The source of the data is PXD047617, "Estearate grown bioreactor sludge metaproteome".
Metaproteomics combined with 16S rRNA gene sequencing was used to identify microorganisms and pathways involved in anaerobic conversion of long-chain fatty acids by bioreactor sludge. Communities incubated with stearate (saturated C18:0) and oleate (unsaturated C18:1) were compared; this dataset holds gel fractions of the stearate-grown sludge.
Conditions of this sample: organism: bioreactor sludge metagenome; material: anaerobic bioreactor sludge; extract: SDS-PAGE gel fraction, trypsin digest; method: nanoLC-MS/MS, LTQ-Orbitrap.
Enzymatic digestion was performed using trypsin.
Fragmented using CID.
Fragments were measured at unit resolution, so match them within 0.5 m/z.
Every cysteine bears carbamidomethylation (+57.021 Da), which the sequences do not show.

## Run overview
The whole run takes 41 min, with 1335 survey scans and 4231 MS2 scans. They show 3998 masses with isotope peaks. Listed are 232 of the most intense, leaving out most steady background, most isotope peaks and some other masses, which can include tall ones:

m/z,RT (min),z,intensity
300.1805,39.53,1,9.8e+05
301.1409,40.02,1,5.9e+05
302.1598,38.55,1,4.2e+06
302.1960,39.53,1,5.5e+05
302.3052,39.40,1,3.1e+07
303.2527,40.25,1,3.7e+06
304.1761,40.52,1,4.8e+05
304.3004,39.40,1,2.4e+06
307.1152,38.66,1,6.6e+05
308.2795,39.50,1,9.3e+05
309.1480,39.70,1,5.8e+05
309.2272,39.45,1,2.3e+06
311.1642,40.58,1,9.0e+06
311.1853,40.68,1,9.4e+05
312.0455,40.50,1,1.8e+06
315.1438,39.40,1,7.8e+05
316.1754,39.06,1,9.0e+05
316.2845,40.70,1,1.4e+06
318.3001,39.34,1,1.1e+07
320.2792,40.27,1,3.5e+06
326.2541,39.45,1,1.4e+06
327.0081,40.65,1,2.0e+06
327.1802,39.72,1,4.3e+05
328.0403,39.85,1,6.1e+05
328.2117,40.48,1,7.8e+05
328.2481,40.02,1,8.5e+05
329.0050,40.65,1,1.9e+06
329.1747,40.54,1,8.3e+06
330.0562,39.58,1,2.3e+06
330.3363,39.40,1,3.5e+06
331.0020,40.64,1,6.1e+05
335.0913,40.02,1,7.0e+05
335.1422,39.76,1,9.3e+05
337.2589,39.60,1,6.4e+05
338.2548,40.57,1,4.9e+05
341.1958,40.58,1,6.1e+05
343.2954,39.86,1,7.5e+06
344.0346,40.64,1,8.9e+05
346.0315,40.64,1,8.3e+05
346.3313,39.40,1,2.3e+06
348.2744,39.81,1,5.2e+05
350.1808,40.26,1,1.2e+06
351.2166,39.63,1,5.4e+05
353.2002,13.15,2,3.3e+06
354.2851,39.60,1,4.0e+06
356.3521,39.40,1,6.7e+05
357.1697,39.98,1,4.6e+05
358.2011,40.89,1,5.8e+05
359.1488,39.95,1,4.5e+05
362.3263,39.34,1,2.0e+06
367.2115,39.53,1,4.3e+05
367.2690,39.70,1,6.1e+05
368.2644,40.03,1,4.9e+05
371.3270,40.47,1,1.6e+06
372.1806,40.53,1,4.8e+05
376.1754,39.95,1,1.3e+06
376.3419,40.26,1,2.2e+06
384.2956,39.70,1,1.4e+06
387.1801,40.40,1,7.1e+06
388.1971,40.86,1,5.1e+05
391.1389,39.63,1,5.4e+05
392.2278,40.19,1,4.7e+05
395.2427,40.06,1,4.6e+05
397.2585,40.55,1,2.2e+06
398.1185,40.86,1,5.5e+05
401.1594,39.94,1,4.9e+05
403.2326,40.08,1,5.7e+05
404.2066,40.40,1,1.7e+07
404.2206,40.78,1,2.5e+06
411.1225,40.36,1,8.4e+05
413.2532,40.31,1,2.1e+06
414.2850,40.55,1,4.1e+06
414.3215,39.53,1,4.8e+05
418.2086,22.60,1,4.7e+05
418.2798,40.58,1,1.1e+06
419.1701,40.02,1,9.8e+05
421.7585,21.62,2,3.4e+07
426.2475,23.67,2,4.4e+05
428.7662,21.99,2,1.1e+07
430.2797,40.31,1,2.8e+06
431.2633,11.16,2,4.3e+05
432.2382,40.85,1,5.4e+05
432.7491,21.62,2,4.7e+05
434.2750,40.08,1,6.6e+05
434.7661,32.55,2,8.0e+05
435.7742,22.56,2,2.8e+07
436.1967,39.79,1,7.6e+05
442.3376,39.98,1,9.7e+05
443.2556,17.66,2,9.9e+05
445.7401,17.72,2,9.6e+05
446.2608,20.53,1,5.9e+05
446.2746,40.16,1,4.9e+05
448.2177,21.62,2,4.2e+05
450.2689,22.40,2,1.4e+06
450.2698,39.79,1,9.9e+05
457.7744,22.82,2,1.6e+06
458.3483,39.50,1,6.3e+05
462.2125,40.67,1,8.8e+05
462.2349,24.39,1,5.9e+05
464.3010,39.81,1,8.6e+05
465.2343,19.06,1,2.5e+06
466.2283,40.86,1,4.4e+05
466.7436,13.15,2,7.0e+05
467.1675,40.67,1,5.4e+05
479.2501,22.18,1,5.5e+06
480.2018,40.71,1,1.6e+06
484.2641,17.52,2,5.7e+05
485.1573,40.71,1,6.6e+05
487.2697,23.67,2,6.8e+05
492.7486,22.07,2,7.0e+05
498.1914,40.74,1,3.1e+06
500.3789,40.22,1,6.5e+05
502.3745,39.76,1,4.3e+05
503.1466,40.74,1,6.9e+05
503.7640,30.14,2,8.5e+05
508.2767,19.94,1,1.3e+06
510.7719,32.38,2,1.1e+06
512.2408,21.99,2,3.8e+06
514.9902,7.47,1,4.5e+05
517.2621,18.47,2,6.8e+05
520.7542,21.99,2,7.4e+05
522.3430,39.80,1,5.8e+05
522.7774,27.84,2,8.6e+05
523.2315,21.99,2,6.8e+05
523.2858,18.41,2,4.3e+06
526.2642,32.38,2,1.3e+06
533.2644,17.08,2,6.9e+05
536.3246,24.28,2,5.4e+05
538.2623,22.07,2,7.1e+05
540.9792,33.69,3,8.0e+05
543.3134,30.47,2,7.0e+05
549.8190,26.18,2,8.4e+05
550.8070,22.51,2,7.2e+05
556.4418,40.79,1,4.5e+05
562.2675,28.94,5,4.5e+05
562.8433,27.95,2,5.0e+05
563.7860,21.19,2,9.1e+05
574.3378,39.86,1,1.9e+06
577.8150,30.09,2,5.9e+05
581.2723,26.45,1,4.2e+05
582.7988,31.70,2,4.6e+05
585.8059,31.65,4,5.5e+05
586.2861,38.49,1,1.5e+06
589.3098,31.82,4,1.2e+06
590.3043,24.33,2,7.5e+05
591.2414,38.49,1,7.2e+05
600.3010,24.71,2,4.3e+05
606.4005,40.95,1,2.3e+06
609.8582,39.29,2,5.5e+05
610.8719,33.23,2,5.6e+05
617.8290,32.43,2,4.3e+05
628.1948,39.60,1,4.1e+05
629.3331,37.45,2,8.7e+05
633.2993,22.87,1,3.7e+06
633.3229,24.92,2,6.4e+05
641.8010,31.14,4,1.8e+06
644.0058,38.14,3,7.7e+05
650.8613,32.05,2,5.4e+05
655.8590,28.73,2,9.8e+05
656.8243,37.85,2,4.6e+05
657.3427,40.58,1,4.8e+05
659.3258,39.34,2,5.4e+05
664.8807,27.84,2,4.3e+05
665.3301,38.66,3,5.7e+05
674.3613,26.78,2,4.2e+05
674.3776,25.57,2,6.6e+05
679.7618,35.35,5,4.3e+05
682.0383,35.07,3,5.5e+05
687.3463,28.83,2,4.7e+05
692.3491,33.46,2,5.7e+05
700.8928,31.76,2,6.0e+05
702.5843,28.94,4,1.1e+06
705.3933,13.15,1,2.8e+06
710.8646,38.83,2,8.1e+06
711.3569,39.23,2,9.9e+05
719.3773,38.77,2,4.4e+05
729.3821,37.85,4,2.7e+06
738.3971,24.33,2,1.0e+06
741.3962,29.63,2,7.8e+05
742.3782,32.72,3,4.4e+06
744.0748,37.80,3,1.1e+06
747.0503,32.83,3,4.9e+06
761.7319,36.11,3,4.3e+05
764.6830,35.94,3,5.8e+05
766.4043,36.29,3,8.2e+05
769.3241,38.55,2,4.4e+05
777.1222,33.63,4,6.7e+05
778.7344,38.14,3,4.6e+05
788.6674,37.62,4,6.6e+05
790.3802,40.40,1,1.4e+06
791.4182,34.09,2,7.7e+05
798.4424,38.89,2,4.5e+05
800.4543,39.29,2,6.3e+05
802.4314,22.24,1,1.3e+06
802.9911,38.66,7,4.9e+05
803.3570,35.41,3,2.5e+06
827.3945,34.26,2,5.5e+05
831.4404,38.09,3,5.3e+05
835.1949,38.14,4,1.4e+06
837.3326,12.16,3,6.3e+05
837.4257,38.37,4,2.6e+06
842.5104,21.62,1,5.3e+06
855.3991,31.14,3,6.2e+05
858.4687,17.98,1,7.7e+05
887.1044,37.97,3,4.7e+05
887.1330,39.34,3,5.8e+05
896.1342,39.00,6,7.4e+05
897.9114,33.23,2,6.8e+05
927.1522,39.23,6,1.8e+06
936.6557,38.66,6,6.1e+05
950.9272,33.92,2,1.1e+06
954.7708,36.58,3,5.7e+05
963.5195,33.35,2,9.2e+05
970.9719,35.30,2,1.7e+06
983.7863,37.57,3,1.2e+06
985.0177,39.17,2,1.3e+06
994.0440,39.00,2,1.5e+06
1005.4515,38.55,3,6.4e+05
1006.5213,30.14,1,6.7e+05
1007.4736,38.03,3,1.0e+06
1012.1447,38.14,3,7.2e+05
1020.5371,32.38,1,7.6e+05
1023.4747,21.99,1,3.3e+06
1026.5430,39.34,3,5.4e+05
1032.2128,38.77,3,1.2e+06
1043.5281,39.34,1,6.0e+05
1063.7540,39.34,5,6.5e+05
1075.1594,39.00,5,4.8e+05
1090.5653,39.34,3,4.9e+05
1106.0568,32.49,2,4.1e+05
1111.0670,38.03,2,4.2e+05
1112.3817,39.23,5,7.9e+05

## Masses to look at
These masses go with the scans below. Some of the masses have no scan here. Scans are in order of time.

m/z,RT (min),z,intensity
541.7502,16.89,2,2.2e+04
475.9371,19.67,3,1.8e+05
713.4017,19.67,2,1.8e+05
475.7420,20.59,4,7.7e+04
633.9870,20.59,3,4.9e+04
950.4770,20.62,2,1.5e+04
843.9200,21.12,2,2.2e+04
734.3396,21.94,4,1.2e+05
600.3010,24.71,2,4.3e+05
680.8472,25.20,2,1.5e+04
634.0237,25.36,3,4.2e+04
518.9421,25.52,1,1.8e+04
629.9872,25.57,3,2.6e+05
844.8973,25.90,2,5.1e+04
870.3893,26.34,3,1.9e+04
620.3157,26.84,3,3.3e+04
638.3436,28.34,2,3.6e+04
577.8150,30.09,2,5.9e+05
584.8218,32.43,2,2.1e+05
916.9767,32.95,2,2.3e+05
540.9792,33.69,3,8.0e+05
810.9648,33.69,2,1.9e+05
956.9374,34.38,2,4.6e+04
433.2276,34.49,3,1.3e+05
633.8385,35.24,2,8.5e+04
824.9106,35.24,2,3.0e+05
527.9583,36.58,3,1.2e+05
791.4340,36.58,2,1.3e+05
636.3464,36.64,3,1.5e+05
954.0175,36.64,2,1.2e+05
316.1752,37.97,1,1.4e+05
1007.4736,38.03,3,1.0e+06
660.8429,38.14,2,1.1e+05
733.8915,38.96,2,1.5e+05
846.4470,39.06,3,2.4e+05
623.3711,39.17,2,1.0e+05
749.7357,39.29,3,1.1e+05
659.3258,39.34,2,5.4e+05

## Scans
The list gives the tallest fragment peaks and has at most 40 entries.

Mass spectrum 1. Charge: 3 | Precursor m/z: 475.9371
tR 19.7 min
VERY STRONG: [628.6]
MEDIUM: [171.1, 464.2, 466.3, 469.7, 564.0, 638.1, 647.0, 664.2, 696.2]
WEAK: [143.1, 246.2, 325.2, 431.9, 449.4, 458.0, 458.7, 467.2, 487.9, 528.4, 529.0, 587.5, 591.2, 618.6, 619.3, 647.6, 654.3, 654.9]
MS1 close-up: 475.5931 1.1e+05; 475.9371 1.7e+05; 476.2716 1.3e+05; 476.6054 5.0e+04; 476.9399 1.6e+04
Peak labels: {"628.6": "y12++", "664.2": "y13++", "564.0": "y11++", "171.1": "b2", "587.5": "y5"}
Suggested sequence: VAEAAVIGKPDEVK
Certainty: confident, 99%

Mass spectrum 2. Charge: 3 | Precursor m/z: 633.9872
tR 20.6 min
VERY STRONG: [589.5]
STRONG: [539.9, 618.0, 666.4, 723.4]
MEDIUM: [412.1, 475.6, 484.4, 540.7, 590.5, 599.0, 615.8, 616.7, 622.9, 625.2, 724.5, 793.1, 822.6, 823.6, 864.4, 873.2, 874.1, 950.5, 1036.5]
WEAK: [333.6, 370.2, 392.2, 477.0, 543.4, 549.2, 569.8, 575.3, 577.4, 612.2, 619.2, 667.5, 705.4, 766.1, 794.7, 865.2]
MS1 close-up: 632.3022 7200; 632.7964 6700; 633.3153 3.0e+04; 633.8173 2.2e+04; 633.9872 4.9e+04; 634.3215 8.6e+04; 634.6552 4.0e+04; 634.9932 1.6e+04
Peak labels: {"589.5": "b11++", "618.0": "b12++", "723.4": "y7", "539.9": "b10++", "666.4": "y6", "873.2": "b17++", "822.6": "y8", "724.5": "y7 13C", "823.6": "y8 13C", "766.1": "b15++", "667.5": "y6 13C", "705.4": "y7-H2O", "370.2": "y3"}
Suggested sequence: GIEHVHGGYQVGPAQTLH
Certainty: probable, 90%

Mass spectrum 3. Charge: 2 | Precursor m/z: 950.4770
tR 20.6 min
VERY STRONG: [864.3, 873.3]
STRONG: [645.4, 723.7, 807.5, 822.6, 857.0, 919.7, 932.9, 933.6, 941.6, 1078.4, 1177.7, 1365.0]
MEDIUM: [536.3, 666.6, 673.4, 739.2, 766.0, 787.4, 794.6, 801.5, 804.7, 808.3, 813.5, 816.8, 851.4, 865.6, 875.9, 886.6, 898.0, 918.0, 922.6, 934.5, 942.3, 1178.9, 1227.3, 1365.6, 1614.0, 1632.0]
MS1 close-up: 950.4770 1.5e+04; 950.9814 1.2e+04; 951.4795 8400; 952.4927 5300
The same neutral mass as scan 2, at another charge and at about the same time. Recurring here: that scan's b17++, y6, y7 and y8.
Peak labels: {"873.3": "b17++", "723.7": "y7", "1177.7": "b11", "822.6": "y8", "1078.4": "b10", "1365.0": "y13", "941.6": "prec-H2O++", "536.3": "b5", "673.4": "b6", "865.6": "y16++", "1178.9": "b11 13C", "1632.0": "b16", "804.7": "y8-H2O", "666.6": "y6", "1614.0": "b16-H2O", "787.4": "b8"}
Suggested sequence: GIEHVHGGYQVGPAQTLH
Certainty: confident, 99%

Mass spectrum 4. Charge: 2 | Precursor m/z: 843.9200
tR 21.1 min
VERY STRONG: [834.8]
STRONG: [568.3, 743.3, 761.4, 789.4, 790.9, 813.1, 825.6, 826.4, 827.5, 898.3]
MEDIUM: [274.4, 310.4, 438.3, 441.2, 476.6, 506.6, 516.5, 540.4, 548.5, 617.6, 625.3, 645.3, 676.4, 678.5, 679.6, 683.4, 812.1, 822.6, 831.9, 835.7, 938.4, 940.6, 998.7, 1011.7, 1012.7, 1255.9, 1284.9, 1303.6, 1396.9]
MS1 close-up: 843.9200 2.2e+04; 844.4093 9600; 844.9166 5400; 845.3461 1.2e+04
Peak labels: {"834.8": "prec-H2O++", "789.4": "b7", "743.3": "y13++", "898.3": "y8", "506.6": "y9++", "1284.9": "b12", "516.5": "y4", "676.4": "b6", "1011.7": "y9", "274.4": "y2", "617.6": "y5"}
Suggested sequence: TTTEQDIGSHTIEVR
Certainty: confident, 99%

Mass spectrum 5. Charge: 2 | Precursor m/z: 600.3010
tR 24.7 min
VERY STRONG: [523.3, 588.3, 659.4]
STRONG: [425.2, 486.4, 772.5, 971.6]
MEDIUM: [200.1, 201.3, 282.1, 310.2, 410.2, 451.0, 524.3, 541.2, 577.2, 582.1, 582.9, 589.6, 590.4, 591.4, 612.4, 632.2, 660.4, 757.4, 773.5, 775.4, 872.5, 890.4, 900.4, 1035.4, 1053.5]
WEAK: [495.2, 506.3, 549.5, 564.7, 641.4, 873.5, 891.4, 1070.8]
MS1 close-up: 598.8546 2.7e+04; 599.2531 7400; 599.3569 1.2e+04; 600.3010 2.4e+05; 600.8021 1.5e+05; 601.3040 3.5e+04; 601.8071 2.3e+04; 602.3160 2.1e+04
Peak labels: {"588.3": "y4", "659.4": "y5", "523.3": "b5-H2O", "772.5": "y6", "425.2": "y3", "971.6": "y8", "486.4": "y8++", "410.2": "b4-H2O", "757.4": "b7-H2O", "1035.4": "b9-H2O", "310.2": "y2", "451.0": "y7++", "890.4": "b8", "591.4": "prec-H2O++", "773.5": "y6 13C", "660.4": "y5 13C", "900.4": "y7", "872.5": "b8-H2O", "612.4": "b6", "775.4": "b7", "282.1": "b3-H2O", "641.4": "y5-H2O", "891.4": "b8 13C"}
Suggested sequence: EVAQLAYDYK
Certainty: confident, 99%

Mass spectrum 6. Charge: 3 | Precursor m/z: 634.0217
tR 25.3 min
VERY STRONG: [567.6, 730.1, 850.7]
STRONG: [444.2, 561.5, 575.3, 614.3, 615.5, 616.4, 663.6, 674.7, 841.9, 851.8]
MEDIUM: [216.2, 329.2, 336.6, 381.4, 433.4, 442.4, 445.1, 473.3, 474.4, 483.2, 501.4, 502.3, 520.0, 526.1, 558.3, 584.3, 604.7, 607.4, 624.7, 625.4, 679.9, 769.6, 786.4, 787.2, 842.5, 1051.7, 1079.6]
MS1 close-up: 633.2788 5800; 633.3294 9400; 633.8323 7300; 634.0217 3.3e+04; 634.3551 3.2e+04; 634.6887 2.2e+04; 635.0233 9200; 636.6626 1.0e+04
Peak labels: {"850.7": "y15++", "730.1": "y13++", "615.5": "y11++", "663.6": "b12++", "575.3": "y5", "614.3": "b11++", "329.2": "b3", "786.4": "y14++", "433.4": "b8-H2O++", "442.4": "b8++ or b4", "336.6": "b6++"}
Suggested sequence: TVQITKPDQSQVSVLTR
Certainty: probable, 90%

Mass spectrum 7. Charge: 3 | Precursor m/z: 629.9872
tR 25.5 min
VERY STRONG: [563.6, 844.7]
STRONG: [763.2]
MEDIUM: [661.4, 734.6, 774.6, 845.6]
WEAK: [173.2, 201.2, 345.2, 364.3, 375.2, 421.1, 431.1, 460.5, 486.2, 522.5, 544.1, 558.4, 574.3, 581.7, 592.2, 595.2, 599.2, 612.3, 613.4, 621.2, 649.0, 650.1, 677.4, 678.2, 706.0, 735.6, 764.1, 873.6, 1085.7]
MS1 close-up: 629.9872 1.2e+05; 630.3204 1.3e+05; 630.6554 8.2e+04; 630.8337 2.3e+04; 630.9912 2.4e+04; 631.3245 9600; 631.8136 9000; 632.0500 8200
Peak labels: {"844.7": "y17++", "563.6": "y17+++", "763.2": "y16++", "734.6": "y15++", "661.4": "a8", "574.3": "b7-H2O", "706.0": "y14++", "677.4": "y13++", "649.0": "y12++", "173.2": "a2", "522.5": "y9++", "201.2": "b2", "592.2": "b7"}
Suggested sequence: SIYGGGGPGVFNGNHVVTR
Certainty: probable, 90%

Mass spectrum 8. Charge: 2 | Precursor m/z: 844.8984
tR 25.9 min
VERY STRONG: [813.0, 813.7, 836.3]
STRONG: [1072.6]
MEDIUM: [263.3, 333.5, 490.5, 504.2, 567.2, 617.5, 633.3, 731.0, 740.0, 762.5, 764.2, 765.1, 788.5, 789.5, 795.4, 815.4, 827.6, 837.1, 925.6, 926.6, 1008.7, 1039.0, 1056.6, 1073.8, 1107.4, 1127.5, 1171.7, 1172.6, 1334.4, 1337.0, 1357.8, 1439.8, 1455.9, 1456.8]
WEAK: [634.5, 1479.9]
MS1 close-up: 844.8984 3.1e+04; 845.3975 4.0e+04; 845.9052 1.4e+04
Peak labels: {"836.3": "prec-H2O++", "1072.6": "y9", "633.3": "y6", "617.5": "b6", "925.6": "y8", "788.5": "y14++", "1056.6": "b9", "1171.7": "y10", "1073.8": "y9 13C", "926.6": "y8 13C", "762.5": "y7", "1455.9": "b13", "333.5": "y3", "731.0": "y13-H2O++", "1172.6": "y10 13C", "490.5": "a5", "1456.8": "b13 13C", "740.0": "y13++", "634.5": "y6 13C"}
Suggested sequence: LPSGYVM(+15.99)YEANDVSK
Certainty: confident, 99%

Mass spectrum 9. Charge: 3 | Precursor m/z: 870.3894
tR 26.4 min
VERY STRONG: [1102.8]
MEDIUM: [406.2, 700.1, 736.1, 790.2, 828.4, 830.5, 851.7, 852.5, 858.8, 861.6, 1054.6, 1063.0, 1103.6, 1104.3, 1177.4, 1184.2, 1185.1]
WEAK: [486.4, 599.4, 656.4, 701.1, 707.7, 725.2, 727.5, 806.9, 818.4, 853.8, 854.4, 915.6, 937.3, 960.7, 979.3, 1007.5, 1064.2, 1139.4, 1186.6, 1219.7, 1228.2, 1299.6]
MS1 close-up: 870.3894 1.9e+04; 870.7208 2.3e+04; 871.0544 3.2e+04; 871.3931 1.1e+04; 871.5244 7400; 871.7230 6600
Peak labels: {"1102.8": "y21++", "1104.3": "b21-H2O++", "700.1": "y14++", "406.2": "b4", "1184.2": "y22++", "656.4": "y7", "486.4": "y5", "915.6": "y18++", "727.5": "y8", "1186.6": "y12-H2O"}
Suggested sequence: GANYPNYAM(+15.99)NVGHQGEYAGITSAAH
Certainty: probable, 85%

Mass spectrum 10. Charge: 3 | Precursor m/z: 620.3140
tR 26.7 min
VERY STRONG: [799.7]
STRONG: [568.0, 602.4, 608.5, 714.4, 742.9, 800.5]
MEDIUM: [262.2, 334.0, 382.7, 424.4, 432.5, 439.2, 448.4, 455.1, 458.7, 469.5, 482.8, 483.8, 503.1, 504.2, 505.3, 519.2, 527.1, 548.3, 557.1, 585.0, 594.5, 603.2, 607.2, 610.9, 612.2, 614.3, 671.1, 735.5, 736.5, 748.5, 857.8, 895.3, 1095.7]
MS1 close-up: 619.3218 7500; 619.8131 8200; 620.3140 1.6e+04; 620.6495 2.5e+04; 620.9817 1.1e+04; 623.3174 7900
Peak labels: {"799.7": "b16++", "714.4": "b14++", "742.9": "b15++", "262.2": "y2", "607.2": "b12++", "736.5": "a8", "382.7": "b8++", "432.5": "y4", "483.8": "y9++", "671.1": "b13++", "594.5": "b6", "482.8": "b10++", "895.3": "y8", "519.2": "y5", "748.5": "y7", "1095.7": "y10", "448.4": "b5-H2O or y8++"}
Suggested sequence: GHITGQAVEAFTQSGIDK
Certainty: confident, 99%

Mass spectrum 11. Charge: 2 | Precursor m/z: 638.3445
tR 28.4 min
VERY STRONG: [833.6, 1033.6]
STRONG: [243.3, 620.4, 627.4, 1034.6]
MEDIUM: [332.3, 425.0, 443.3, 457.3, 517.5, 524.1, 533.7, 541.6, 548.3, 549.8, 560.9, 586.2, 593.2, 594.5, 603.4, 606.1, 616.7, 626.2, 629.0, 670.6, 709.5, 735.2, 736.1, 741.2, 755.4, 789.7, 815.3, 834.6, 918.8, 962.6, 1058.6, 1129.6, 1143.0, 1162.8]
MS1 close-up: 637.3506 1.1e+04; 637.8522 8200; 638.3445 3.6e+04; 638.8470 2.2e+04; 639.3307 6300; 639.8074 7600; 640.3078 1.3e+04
Peak labels: {"1033.6": "y9", "833.6": "y7", "1034.6": "y9 13C", "243.3": "b2", "962.6": "y8", "606.1": "b5", "541.6": "y5", "670.6": "y6", "1058.6": "b9", "443.3": "b4", "735.2": "b6", "834.6": "y7 13C", "517.5": "y9++", "1129.6": "b10", "1162.8": "y10"}
Suggested sequence: LEAEYEPILAK
Certainty: confident, 99%

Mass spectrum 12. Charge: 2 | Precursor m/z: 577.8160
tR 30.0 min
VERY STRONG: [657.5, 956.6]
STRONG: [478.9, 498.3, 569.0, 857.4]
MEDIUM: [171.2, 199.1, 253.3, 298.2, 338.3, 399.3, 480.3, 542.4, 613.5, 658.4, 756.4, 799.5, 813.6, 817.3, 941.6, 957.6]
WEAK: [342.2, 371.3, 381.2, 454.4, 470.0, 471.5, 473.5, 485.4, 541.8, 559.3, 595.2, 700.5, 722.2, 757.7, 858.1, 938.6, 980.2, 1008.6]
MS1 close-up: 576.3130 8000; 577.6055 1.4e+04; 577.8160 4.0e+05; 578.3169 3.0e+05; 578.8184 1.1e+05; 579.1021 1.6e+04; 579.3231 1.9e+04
Peak labels: {"657.5": "y5", "857.4": "y7", "569.0": "prec-H2O++", "498.3": "b5", "542.4": "y4", "480.3": "b5-H2O", "756.4": "y6", "613.5": "b6", "338.3": "y2", "399.3": "b4", "298.2": "b3", "658.4": "y5 13C", "799.5": "b8-H2O", "817.3": "b8", "485.4": "y3", "371.3": "a4", "381.2": "b4-H2O"}
Suggested sequence: AIITVDGFYR
Certainty: confident, 99%

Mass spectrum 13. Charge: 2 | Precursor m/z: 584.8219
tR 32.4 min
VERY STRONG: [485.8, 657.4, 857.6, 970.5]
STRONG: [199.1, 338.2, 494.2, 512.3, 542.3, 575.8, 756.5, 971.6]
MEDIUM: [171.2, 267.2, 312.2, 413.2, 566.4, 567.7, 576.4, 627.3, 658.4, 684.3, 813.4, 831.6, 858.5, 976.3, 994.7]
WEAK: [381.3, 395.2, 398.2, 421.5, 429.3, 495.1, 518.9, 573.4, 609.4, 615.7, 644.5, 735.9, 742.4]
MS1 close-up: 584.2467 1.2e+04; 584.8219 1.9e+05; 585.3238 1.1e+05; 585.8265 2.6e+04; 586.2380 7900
Peak labels: {"970.5": "y8", "657.4": "y5", "857.6": "y7", "485.8": "y8++", "756.5": "y6", "542.3": "y4", "512.3": "b5", "971.6": "y8 13C", "494.2": "b5-H2O", "575.8": "prec-H2O++", "199.1": "b2", "338.2": "y2", "627.3": "b6", "413.2": "b4", "813.4": "b8-H2O", "658.4": "y5 13C", "858.5": "y7 13C", "684.3": "b7", "171.2": "a2", "831.6": "b8", "312.2": "b3", "994.7": "b9", "609.4": "b6-H2O", "429.3": "y7++", "395.2": "b4-H2O", "495.1": "b5-H2O 13C"}
Suggested sequence: VVITVDGFYR
Certainty: confident, 99%

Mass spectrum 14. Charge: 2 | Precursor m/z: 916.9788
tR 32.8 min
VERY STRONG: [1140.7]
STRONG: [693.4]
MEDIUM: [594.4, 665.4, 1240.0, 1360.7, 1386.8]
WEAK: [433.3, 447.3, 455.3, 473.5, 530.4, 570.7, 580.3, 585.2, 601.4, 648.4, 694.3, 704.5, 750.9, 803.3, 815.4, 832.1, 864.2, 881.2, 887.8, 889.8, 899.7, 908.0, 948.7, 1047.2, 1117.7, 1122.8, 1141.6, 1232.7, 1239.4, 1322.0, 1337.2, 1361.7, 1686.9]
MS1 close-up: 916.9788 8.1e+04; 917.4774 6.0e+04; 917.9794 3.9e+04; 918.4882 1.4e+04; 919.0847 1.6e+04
Peak labels: {"1140.7": "y10", "693.4": "b6", "594.4": "b5", "1360.7": "b12", "665.4": "a6", "1386.8": "y12", "473.5": "y4", "570.7": "y10++", "832.1": "y14++", "1117.7": "b10", "1686.9": "b15", "601.4": "y5", "694.3": "b6 13C", "1232.7": "b11", "1141.6": "y10 13C", "1361.7": "b12 13C"}
Suggested sequence: VAYIFVPEPTDQPTQK
Certainty: confident, 99%

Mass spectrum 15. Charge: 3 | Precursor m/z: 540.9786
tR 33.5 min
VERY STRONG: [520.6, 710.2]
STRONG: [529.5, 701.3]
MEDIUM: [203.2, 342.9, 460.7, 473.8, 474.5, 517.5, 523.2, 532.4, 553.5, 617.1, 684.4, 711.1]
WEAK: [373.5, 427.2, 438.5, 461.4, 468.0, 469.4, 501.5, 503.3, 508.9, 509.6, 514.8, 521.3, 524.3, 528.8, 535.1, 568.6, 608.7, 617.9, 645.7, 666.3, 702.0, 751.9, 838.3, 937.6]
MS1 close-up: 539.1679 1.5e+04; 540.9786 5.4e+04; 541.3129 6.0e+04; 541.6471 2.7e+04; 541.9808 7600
Peak labels: {"710.2": "y12++", "701.3": "b6 or y12-H2O++", "684.4": "y6", "460.7": "y8++ or b8-H2O++", "473.8": "y12+++", "203.2": "b2", "617.1": "y11++", "342.9": "y6++", "937.6": "b8"}
Suggested sequence: TTWQAIHVPTIVVR
Certainty: confident, 99%

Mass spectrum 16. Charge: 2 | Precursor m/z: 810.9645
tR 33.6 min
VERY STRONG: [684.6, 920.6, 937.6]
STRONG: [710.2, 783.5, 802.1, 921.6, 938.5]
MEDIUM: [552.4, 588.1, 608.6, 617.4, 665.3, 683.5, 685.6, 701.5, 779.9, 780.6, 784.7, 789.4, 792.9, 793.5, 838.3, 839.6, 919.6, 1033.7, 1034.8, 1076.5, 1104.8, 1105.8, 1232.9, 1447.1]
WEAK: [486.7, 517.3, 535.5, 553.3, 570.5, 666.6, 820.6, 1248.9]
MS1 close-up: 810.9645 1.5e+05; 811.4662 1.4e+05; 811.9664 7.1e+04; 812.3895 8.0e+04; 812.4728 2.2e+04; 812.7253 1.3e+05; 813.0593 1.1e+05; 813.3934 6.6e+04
The same neutral mass as scan 15, in a different charge state and at about the same time. Recurring here: that scan's b8, y6 and y12++.
Peak labels: {"684.6": "y6", "937.6": "b8", "920.6": "y8", "802.1": "prec-H2O++", "710.2": "y12++", "783.5": "y7", "921.6": "y8 13C", "938.5": "b8 13C", "1033.7": "y9", "685.6": "y6 13C", "838.3": "b7", "1104.8": "y10", "683.5": "b6-H2O", "701.5": "b6", "588.1": "b5", "784.7": "y7 13C", "1034.8": "y9 13C", "919.6": "b8-H2O", "1447.1": "b13", "1105.8": "y10 13C", "1232.9": "y11", "666.6": "y6-H2O", "517.3": "b4", "1248.9": "b11", "820.6": "b7-H2O"}
Suggested sequence: TTWQAIHVPTIVVR
Certainty: confident, 99%

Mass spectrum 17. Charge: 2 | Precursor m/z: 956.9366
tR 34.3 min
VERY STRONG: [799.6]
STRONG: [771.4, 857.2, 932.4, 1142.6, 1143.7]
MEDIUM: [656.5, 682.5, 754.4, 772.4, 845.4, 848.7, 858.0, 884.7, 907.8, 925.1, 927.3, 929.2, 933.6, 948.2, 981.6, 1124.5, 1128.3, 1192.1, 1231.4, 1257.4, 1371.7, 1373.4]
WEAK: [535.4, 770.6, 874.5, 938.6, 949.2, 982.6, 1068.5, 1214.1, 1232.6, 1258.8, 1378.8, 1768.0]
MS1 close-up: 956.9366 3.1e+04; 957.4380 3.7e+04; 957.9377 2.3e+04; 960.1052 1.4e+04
Peak labels: {"799.6": "y13++", "857.2": "y14++", "1142.6": "y9", "771.4": "b7", "932.4": "y7", "1143.7": "y9 13C", "981.6": "b9", "1231.4": "b11", "772.4": "b7 13C", "1257.4": "y10", "1124.5": "y9-H2O", "754.4": "b7-NH3", "682.5": "y5", "845.4": "y6", "1371.7": "y11", "656.5": "b6", "1068.5": "b10", "535.4": "y4", "982.6": "b9 13C", "1378.8": "b12", "1232.6": "b11 13C"}
Suggested sequence: AEDPENDPISYM(+15.99)FQLK
Certainty: confident, 99%

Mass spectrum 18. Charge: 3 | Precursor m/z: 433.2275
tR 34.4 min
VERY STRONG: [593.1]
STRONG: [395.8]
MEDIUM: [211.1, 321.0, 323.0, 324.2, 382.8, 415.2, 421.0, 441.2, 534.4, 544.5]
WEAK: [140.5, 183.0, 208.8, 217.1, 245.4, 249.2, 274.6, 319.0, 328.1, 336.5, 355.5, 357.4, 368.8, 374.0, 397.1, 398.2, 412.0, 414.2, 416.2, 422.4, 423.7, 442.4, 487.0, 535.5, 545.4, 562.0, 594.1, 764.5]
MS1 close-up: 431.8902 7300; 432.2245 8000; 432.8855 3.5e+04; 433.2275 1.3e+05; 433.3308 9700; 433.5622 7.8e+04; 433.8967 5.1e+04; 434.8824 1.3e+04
Peak labels: {"593.1": "y9++", "395.8": "y9+++", "544.5": "y8++", "421.0": "y3 or y6-NH3++", "534.4": "y4", "382.8": "b6++", "441.2": "b4", "336.5": "y5++", "764.5": "b6", "487.0": "y7++", "442.4": "b4 13C", "535.5": "y4 13C"}
Suggested sequence: LPDDWHLFVR
Certainty: confident, 99%

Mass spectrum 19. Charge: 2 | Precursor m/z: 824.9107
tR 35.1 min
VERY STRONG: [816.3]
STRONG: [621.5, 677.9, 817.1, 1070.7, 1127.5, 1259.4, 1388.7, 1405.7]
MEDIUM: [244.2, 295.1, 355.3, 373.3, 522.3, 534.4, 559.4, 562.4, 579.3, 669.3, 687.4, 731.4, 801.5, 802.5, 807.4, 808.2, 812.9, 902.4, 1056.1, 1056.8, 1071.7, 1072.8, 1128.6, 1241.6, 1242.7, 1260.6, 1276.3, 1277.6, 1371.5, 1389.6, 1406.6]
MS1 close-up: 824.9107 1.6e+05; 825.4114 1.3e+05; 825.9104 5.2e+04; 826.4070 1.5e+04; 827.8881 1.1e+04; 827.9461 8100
Peak labels: {"816.3": "prec-H2O++", "1070.7": "y10", "677.9": "y13++", "1127.5": "y11", "1405.7": "b13", "621.5": "y12++", "1388.7": "b13-NH3", "1241.6": "y12", "244.2": "y2", "355.3": "y3-H2O", "522.3": "b4", "373.3": "y3", "687.4": "y6", "1242.7": "y12 13C", "1389.6": "b13-NH3 13C", "801.5": "y7", "559.4": "y4", "1406.6": "b13 13C", "1071.7": "y10 13C", "1128.6": "y11 13C", "562.4": "b5-NH3", "579.3": "b5", "902.4": "y8", "802.5": "y7 13C", "295.1": "b2"}
Suggested sequence: FFLNGPATNGAWEPK
Certainty: confident, 99%

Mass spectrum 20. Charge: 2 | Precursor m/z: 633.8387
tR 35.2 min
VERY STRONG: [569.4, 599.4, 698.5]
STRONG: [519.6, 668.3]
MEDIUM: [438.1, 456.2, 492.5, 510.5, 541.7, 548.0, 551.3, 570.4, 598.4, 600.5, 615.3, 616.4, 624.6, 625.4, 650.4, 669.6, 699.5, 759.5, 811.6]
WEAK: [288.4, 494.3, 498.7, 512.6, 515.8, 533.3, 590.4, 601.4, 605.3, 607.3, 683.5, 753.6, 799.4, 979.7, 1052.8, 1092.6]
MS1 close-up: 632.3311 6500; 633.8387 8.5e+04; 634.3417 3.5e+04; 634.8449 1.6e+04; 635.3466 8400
Peak labels: {"698.5": "y6", "599.4": "y5", "569.4": "b6", "668.3": "b7", "519.6": "y9++", "699.5": "y6 13C", "650.4": "b7-H2O", "510.5": "y9-H2O++", "570.4": "b6 13C", "551.3": "b6-H2O", "811.6": "y7", "600.5": "y5 13C", "548.0": "y10++", "456.2": "b5", "438.1": "b5-H2O", "1092.6": "b11", "288.4": "y2", "979.7": "b10"}
Suggested sequence: DGGPEIVPDVLR
Certainty: confident, 99%

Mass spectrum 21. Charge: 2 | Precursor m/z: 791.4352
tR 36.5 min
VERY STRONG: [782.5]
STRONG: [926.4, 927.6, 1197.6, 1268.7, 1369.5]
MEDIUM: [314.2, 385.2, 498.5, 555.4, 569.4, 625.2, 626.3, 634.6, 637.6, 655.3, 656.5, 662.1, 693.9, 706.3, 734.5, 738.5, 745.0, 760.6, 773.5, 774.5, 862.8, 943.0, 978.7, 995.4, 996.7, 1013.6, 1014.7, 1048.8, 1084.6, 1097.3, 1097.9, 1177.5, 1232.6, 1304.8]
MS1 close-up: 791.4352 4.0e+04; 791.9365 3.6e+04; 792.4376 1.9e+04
Peak labels: {"782.5": "prec-H2O++", "1369.5": "b16", "1268.7": "b15", "1197.6": "b14", "926.4": "b11", "656.5": "y7", "1084.6": "b13", "995.4": "b12-H2O", "1013.6": "b12", "655.3": "b8", "385.2": "y4", "569.4": "y6", "314.2": "y3", "662.1": "y15-H2O++"}
Suggested sequence: AAVLAAASGITSAIATGH
Certainty: probable, 90%

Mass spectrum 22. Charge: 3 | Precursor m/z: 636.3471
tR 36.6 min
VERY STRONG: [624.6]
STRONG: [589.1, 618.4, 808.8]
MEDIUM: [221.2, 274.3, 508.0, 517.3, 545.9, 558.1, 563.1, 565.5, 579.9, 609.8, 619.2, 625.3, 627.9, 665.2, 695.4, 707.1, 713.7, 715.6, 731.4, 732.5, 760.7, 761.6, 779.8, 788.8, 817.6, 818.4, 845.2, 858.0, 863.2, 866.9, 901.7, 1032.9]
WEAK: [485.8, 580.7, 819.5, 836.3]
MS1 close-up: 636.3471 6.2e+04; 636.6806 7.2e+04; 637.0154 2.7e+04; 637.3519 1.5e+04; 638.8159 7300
Peak labels: {"589.1": "y11++", "808.8": "b16-H2O++", "618.4": "b6", "866.9": "b17++", "858.0": "b17-H2O++", "817.6": "b16++", "579.9": "y11-H2O++", "731.4": "b7", "274.3": "y2", "508.0": "b10-H2O++", "845.2": "y16++", "788.8": "y15++", "715.6": "y14-H2O++", "565.5": "b11-H2O++", "485.8": "y9-H2O++"}
Suggested sequence: AFIQTGISTIDGTNTLVR
Certainty: probable, 90%

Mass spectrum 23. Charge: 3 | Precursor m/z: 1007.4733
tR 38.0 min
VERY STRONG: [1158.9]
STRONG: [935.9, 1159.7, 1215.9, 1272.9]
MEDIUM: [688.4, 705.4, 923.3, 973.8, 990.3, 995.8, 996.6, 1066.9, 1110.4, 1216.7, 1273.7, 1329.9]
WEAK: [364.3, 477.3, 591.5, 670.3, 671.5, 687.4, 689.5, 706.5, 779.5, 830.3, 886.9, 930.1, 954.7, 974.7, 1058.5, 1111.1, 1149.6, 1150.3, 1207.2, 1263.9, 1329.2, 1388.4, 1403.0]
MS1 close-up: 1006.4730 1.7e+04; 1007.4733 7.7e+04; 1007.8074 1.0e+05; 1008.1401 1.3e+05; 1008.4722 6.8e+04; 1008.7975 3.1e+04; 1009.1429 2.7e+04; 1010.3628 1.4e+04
Peak labels: {"1158.9": "y20++", "1272.9": "y22++", "935.9": "y24+++", "1215.9": "y21++", "973.8": "y17++ or y25+++", "688.4": "b6-NH3", "1066.9": "y18++ or b18-H2O++", "705.4": "b6", "923.3": "y16++", "1110.4": "y19++", "1329.2": "y23++", "687.4": "b6-H2O", "830.3": "y15++", "477.3": "b4", "779.5": "y14++", "364.3": "b3", "689.5": "b6-NH3 13C", "1388.4": "b24++", "706.5": "b6 13C"}
Suggested sequence: TDFINNPSWTWTTTEQDIGSHTIEAR
Certainty: confident, 99%

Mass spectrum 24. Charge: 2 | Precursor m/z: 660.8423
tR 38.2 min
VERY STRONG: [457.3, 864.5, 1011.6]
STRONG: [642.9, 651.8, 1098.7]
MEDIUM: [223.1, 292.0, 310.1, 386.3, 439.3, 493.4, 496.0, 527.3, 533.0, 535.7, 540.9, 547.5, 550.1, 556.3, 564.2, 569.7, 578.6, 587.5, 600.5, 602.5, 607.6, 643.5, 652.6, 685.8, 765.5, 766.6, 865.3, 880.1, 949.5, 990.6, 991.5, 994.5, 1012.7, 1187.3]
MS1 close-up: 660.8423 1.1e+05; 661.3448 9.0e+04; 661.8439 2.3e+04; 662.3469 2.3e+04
Peak labels: {"864.5": "b8", "1011.6": "b9", "457.3": "y4", "651.8": "prec-H2O++", "1098.7": "b10", "578.6": "b11++", "865.3": "b8 13C", "310.1": "y3", "550.1": "b10++", "765.5": "b7", "223.1": "y2", "1012.7": "b9 13C", "439.3": "y4-H2O", "556.3": "y5", "766.6": "b7 13C", "949.5": "y8-NH3"}
Suggested sequence: IGAIHCIVFSGF
Certainty: confident, 99%

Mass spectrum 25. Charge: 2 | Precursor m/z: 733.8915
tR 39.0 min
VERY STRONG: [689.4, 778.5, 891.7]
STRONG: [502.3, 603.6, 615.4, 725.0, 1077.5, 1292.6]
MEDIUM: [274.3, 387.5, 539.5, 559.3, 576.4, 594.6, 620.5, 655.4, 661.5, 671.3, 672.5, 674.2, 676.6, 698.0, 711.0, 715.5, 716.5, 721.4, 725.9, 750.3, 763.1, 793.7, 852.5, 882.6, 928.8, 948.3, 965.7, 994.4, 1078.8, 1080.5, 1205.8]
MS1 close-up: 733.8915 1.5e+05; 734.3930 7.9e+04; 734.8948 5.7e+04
Peak labels: {"778.5": "y6", "689.4": "b5", "891.7": "y7", "725.0": "prec-H2O++", "1077.5": "y8", "502.3": "y4", "615.4": "y5", "1292.6": "b10", "603.6": "y9++", "965.7": "b7", "1080.5": "b8", "1205.8": "y9", "576.4": "b4", "671.3": "b5-H2O", "661.5": "a5", "559.3": "b4-NH3", "274.3": "y2", "387.5": "y3", "852.5": "b6", "539.5": "y8++", "594.6": "y9-H2O++"}
Suggested sequence: FNQWIYLDIVR
Certainty: confident, 99%

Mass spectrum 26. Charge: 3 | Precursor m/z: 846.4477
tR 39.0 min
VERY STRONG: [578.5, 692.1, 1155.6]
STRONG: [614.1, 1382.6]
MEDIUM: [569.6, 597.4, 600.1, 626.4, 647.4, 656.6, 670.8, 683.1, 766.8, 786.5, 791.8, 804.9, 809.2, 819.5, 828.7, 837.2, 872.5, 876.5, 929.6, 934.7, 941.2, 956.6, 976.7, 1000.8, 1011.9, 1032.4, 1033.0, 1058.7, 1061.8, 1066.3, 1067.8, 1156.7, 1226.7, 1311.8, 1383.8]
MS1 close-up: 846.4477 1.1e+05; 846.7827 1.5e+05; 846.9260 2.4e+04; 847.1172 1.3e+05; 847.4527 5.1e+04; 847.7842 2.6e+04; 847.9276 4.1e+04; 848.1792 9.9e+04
Peak labels: {"578.5": "y10++", "692.1": "b14++", "1155.6": "y10", "1382.6": "b14", "614.1": "y11++", "656.6": "b13++", "876.5": "y16++", "1311.8": "b13", "976.7": "y18++", "791.8": "y14++", "786.5": "b8", "941.2": "y17++", "647.4": "b13-H2O++", "1226.7": "y11", "670.8": "y12++", "1156.7": "y10 13C", "872.5": "y7", "929.6": "y8", "683.1": "b14-H2O++", "804.9": "b16++", "1061.8": "y20++", "1011.9": "y19++", "1066.3": "b21-H2O++", "600.1": "b12++", "956.6": "b10", "1058.7": "y9", "1383.8": "b14 13C"}
Suggested sequence: SISQVAAEGINQIAPEGPWTVELK
Certainty: confident, 99%

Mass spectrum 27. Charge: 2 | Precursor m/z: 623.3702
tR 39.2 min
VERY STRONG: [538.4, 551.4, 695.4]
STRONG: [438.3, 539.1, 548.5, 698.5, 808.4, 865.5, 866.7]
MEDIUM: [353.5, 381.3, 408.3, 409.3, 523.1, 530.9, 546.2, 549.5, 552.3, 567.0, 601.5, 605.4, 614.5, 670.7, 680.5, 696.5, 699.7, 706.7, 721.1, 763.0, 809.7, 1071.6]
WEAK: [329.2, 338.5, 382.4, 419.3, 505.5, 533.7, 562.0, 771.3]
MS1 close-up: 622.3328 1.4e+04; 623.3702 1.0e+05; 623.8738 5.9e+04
Peak labels: {"695.4": "y5", "551.4": "b6", "538.4": "y9++", "548.5": "y4", "865.5": "y7", "808.4": "y6", "698.5": "b7", "438.3": "b5", "567.0": "y10++", "696.5": "y5 13C", "549.5": "y4 13C", "680.5": "b7-H2O", "614.5": "prec-H2O++", "1071.6": "b10", "381.3": "b4", "552.3": "b6 13C"}
Suggested sequence: LGPLGIFPLYR
Certainty: confident, 99%

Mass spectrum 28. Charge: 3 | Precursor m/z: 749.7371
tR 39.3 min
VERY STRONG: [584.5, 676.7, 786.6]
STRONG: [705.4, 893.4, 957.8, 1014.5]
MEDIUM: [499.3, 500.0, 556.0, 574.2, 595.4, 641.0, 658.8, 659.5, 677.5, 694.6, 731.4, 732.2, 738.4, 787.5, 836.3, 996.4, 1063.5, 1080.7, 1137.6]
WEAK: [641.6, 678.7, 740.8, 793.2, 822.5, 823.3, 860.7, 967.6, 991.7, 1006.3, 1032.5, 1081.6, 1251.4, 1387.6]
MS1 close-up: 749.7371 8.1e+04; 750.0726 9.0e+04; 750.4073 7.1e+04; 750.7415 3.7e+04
Peak labels: {"786.6": "y13++", "584.5": "y10++", "676.7": "y17+++ or b6", "957.8": "y16++", "1014.5": "y17++", "893.4": "y15++", "1080.7": "b9", "641.0": "y11++", "694.6": "b12++", "659.5": "b6-NH3", "499.3": "y8++", "1137.6": "b10", "836.3": "y14++", "556.0": "y9++", "1081.6": "b9 13C", "1387.6": "b12", "860.7": "y7", "822.5": "b7-NH3", "967.6": "b8"}
Suggested sequence: GYLENVYQIGLHPLTNFLR
Certainty: confident, 99%

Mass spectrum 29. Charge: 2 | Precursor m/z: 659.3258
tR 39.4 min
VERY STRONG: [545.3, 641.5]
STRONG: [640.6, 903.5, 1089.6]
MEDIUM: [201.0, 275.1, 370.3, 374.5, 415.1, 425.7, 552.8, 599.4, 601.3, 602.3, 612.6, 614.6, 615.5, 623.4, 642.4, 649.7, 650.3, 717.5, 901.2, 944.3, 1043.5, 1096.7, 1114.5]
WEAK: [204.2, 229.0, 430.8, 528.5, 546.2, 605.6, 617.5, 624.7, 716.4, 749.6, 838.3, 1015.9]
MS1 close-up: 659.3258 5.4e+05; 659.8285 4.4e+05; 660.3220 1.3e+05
Peak labels: {"545.3": "y9++", "1089.6": "y9", "903.5": "y8", "1043.5": "b8", "275.1": "y3", "717.5": "y7", "1114.5": "b9", "602.3": "y6", "601.3": "b4", "650.3": "prec-H2O++", "201.0": "a2", "415.1": "b3", "944.3": "b7", "229.0": "b2", "204.2": "y2", "716.4": "b5"}
Suggested sequence: DIWWDDLVAGK
Certainty: confident, 99%

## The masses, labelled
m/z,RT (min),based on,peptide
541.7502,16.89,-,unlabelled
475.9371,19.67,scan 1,VAEAAVIGKPDEVK
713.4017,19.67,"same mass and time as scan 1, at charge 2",VAEAAVIGKPDEVK
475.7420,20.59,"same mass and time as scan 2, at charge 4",GIEHVHGGYQVGPAQTLH
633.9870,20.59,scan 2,GIEHVHGGYQVGPAQTLH
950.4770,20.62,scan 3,GIEHVHGGYQVGPAQTLH
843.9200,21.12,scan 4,TTTEQDIGSHTIEVR
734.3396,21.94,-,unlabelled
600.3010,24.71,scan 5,EVAQLAYDYK
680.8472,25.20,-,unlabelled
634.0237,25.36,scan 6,TVQITKPDQSQVSVLTR
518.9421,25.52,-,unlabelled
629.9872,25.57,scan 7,SIYGGGGPGVFNGNHVVTR
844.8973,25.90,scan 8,LPSGYVM(+15.99)YEANDVSK
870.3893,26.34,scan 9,GANYPNYAM(+15.99)NVGHQGEYAGITSAAH
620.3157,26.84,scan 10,GHITGQAVEAFTQSGIDK
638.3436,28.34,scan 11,LEAEYEPILAK
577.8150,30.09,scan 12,AIITVDGFYR
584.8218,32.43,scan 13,VVITVDGFYR
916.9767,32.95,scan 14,VAYIFVPEPTDQPTQK
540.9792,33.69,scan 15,TTWQAIHVPTIVVR
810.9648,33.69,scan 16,TTWQAIHVPTIVVR
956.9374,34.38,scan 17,AEDPENDPISYM(+15.99)FQLK
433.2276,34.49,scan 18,LPDDWHLFVR
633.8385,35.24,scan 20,DGGPEIVPDVLR
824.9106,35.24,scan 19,FFLNGPATNGAWEPK
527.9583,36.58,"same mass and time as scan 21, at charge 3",AAVLAAASGITSAIATGH
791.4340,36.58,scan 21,AAVLAAASGITSAIATGH
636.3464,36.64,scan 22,AFIQTGISTIDGTNTLVR
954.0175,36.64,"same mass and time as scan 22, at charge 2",AFIQTGISTIDGTNTLVR
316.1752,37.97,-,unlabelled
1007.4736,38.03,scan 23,TDFINNPSWTWTTTEQDIGSHTIEAR
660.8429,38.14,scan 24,IGAIHCIVFSGF
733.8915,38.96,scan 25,FNQWIYLDIVR
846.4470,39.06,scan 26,SISQVAAEGINQIAPEGPWTVELK
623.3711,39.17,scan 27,LGPLGIFPLYR
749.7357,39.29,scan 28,GYLENVYQIGLHPLTNFLR
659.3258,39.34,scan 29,DIWWDDLVAGK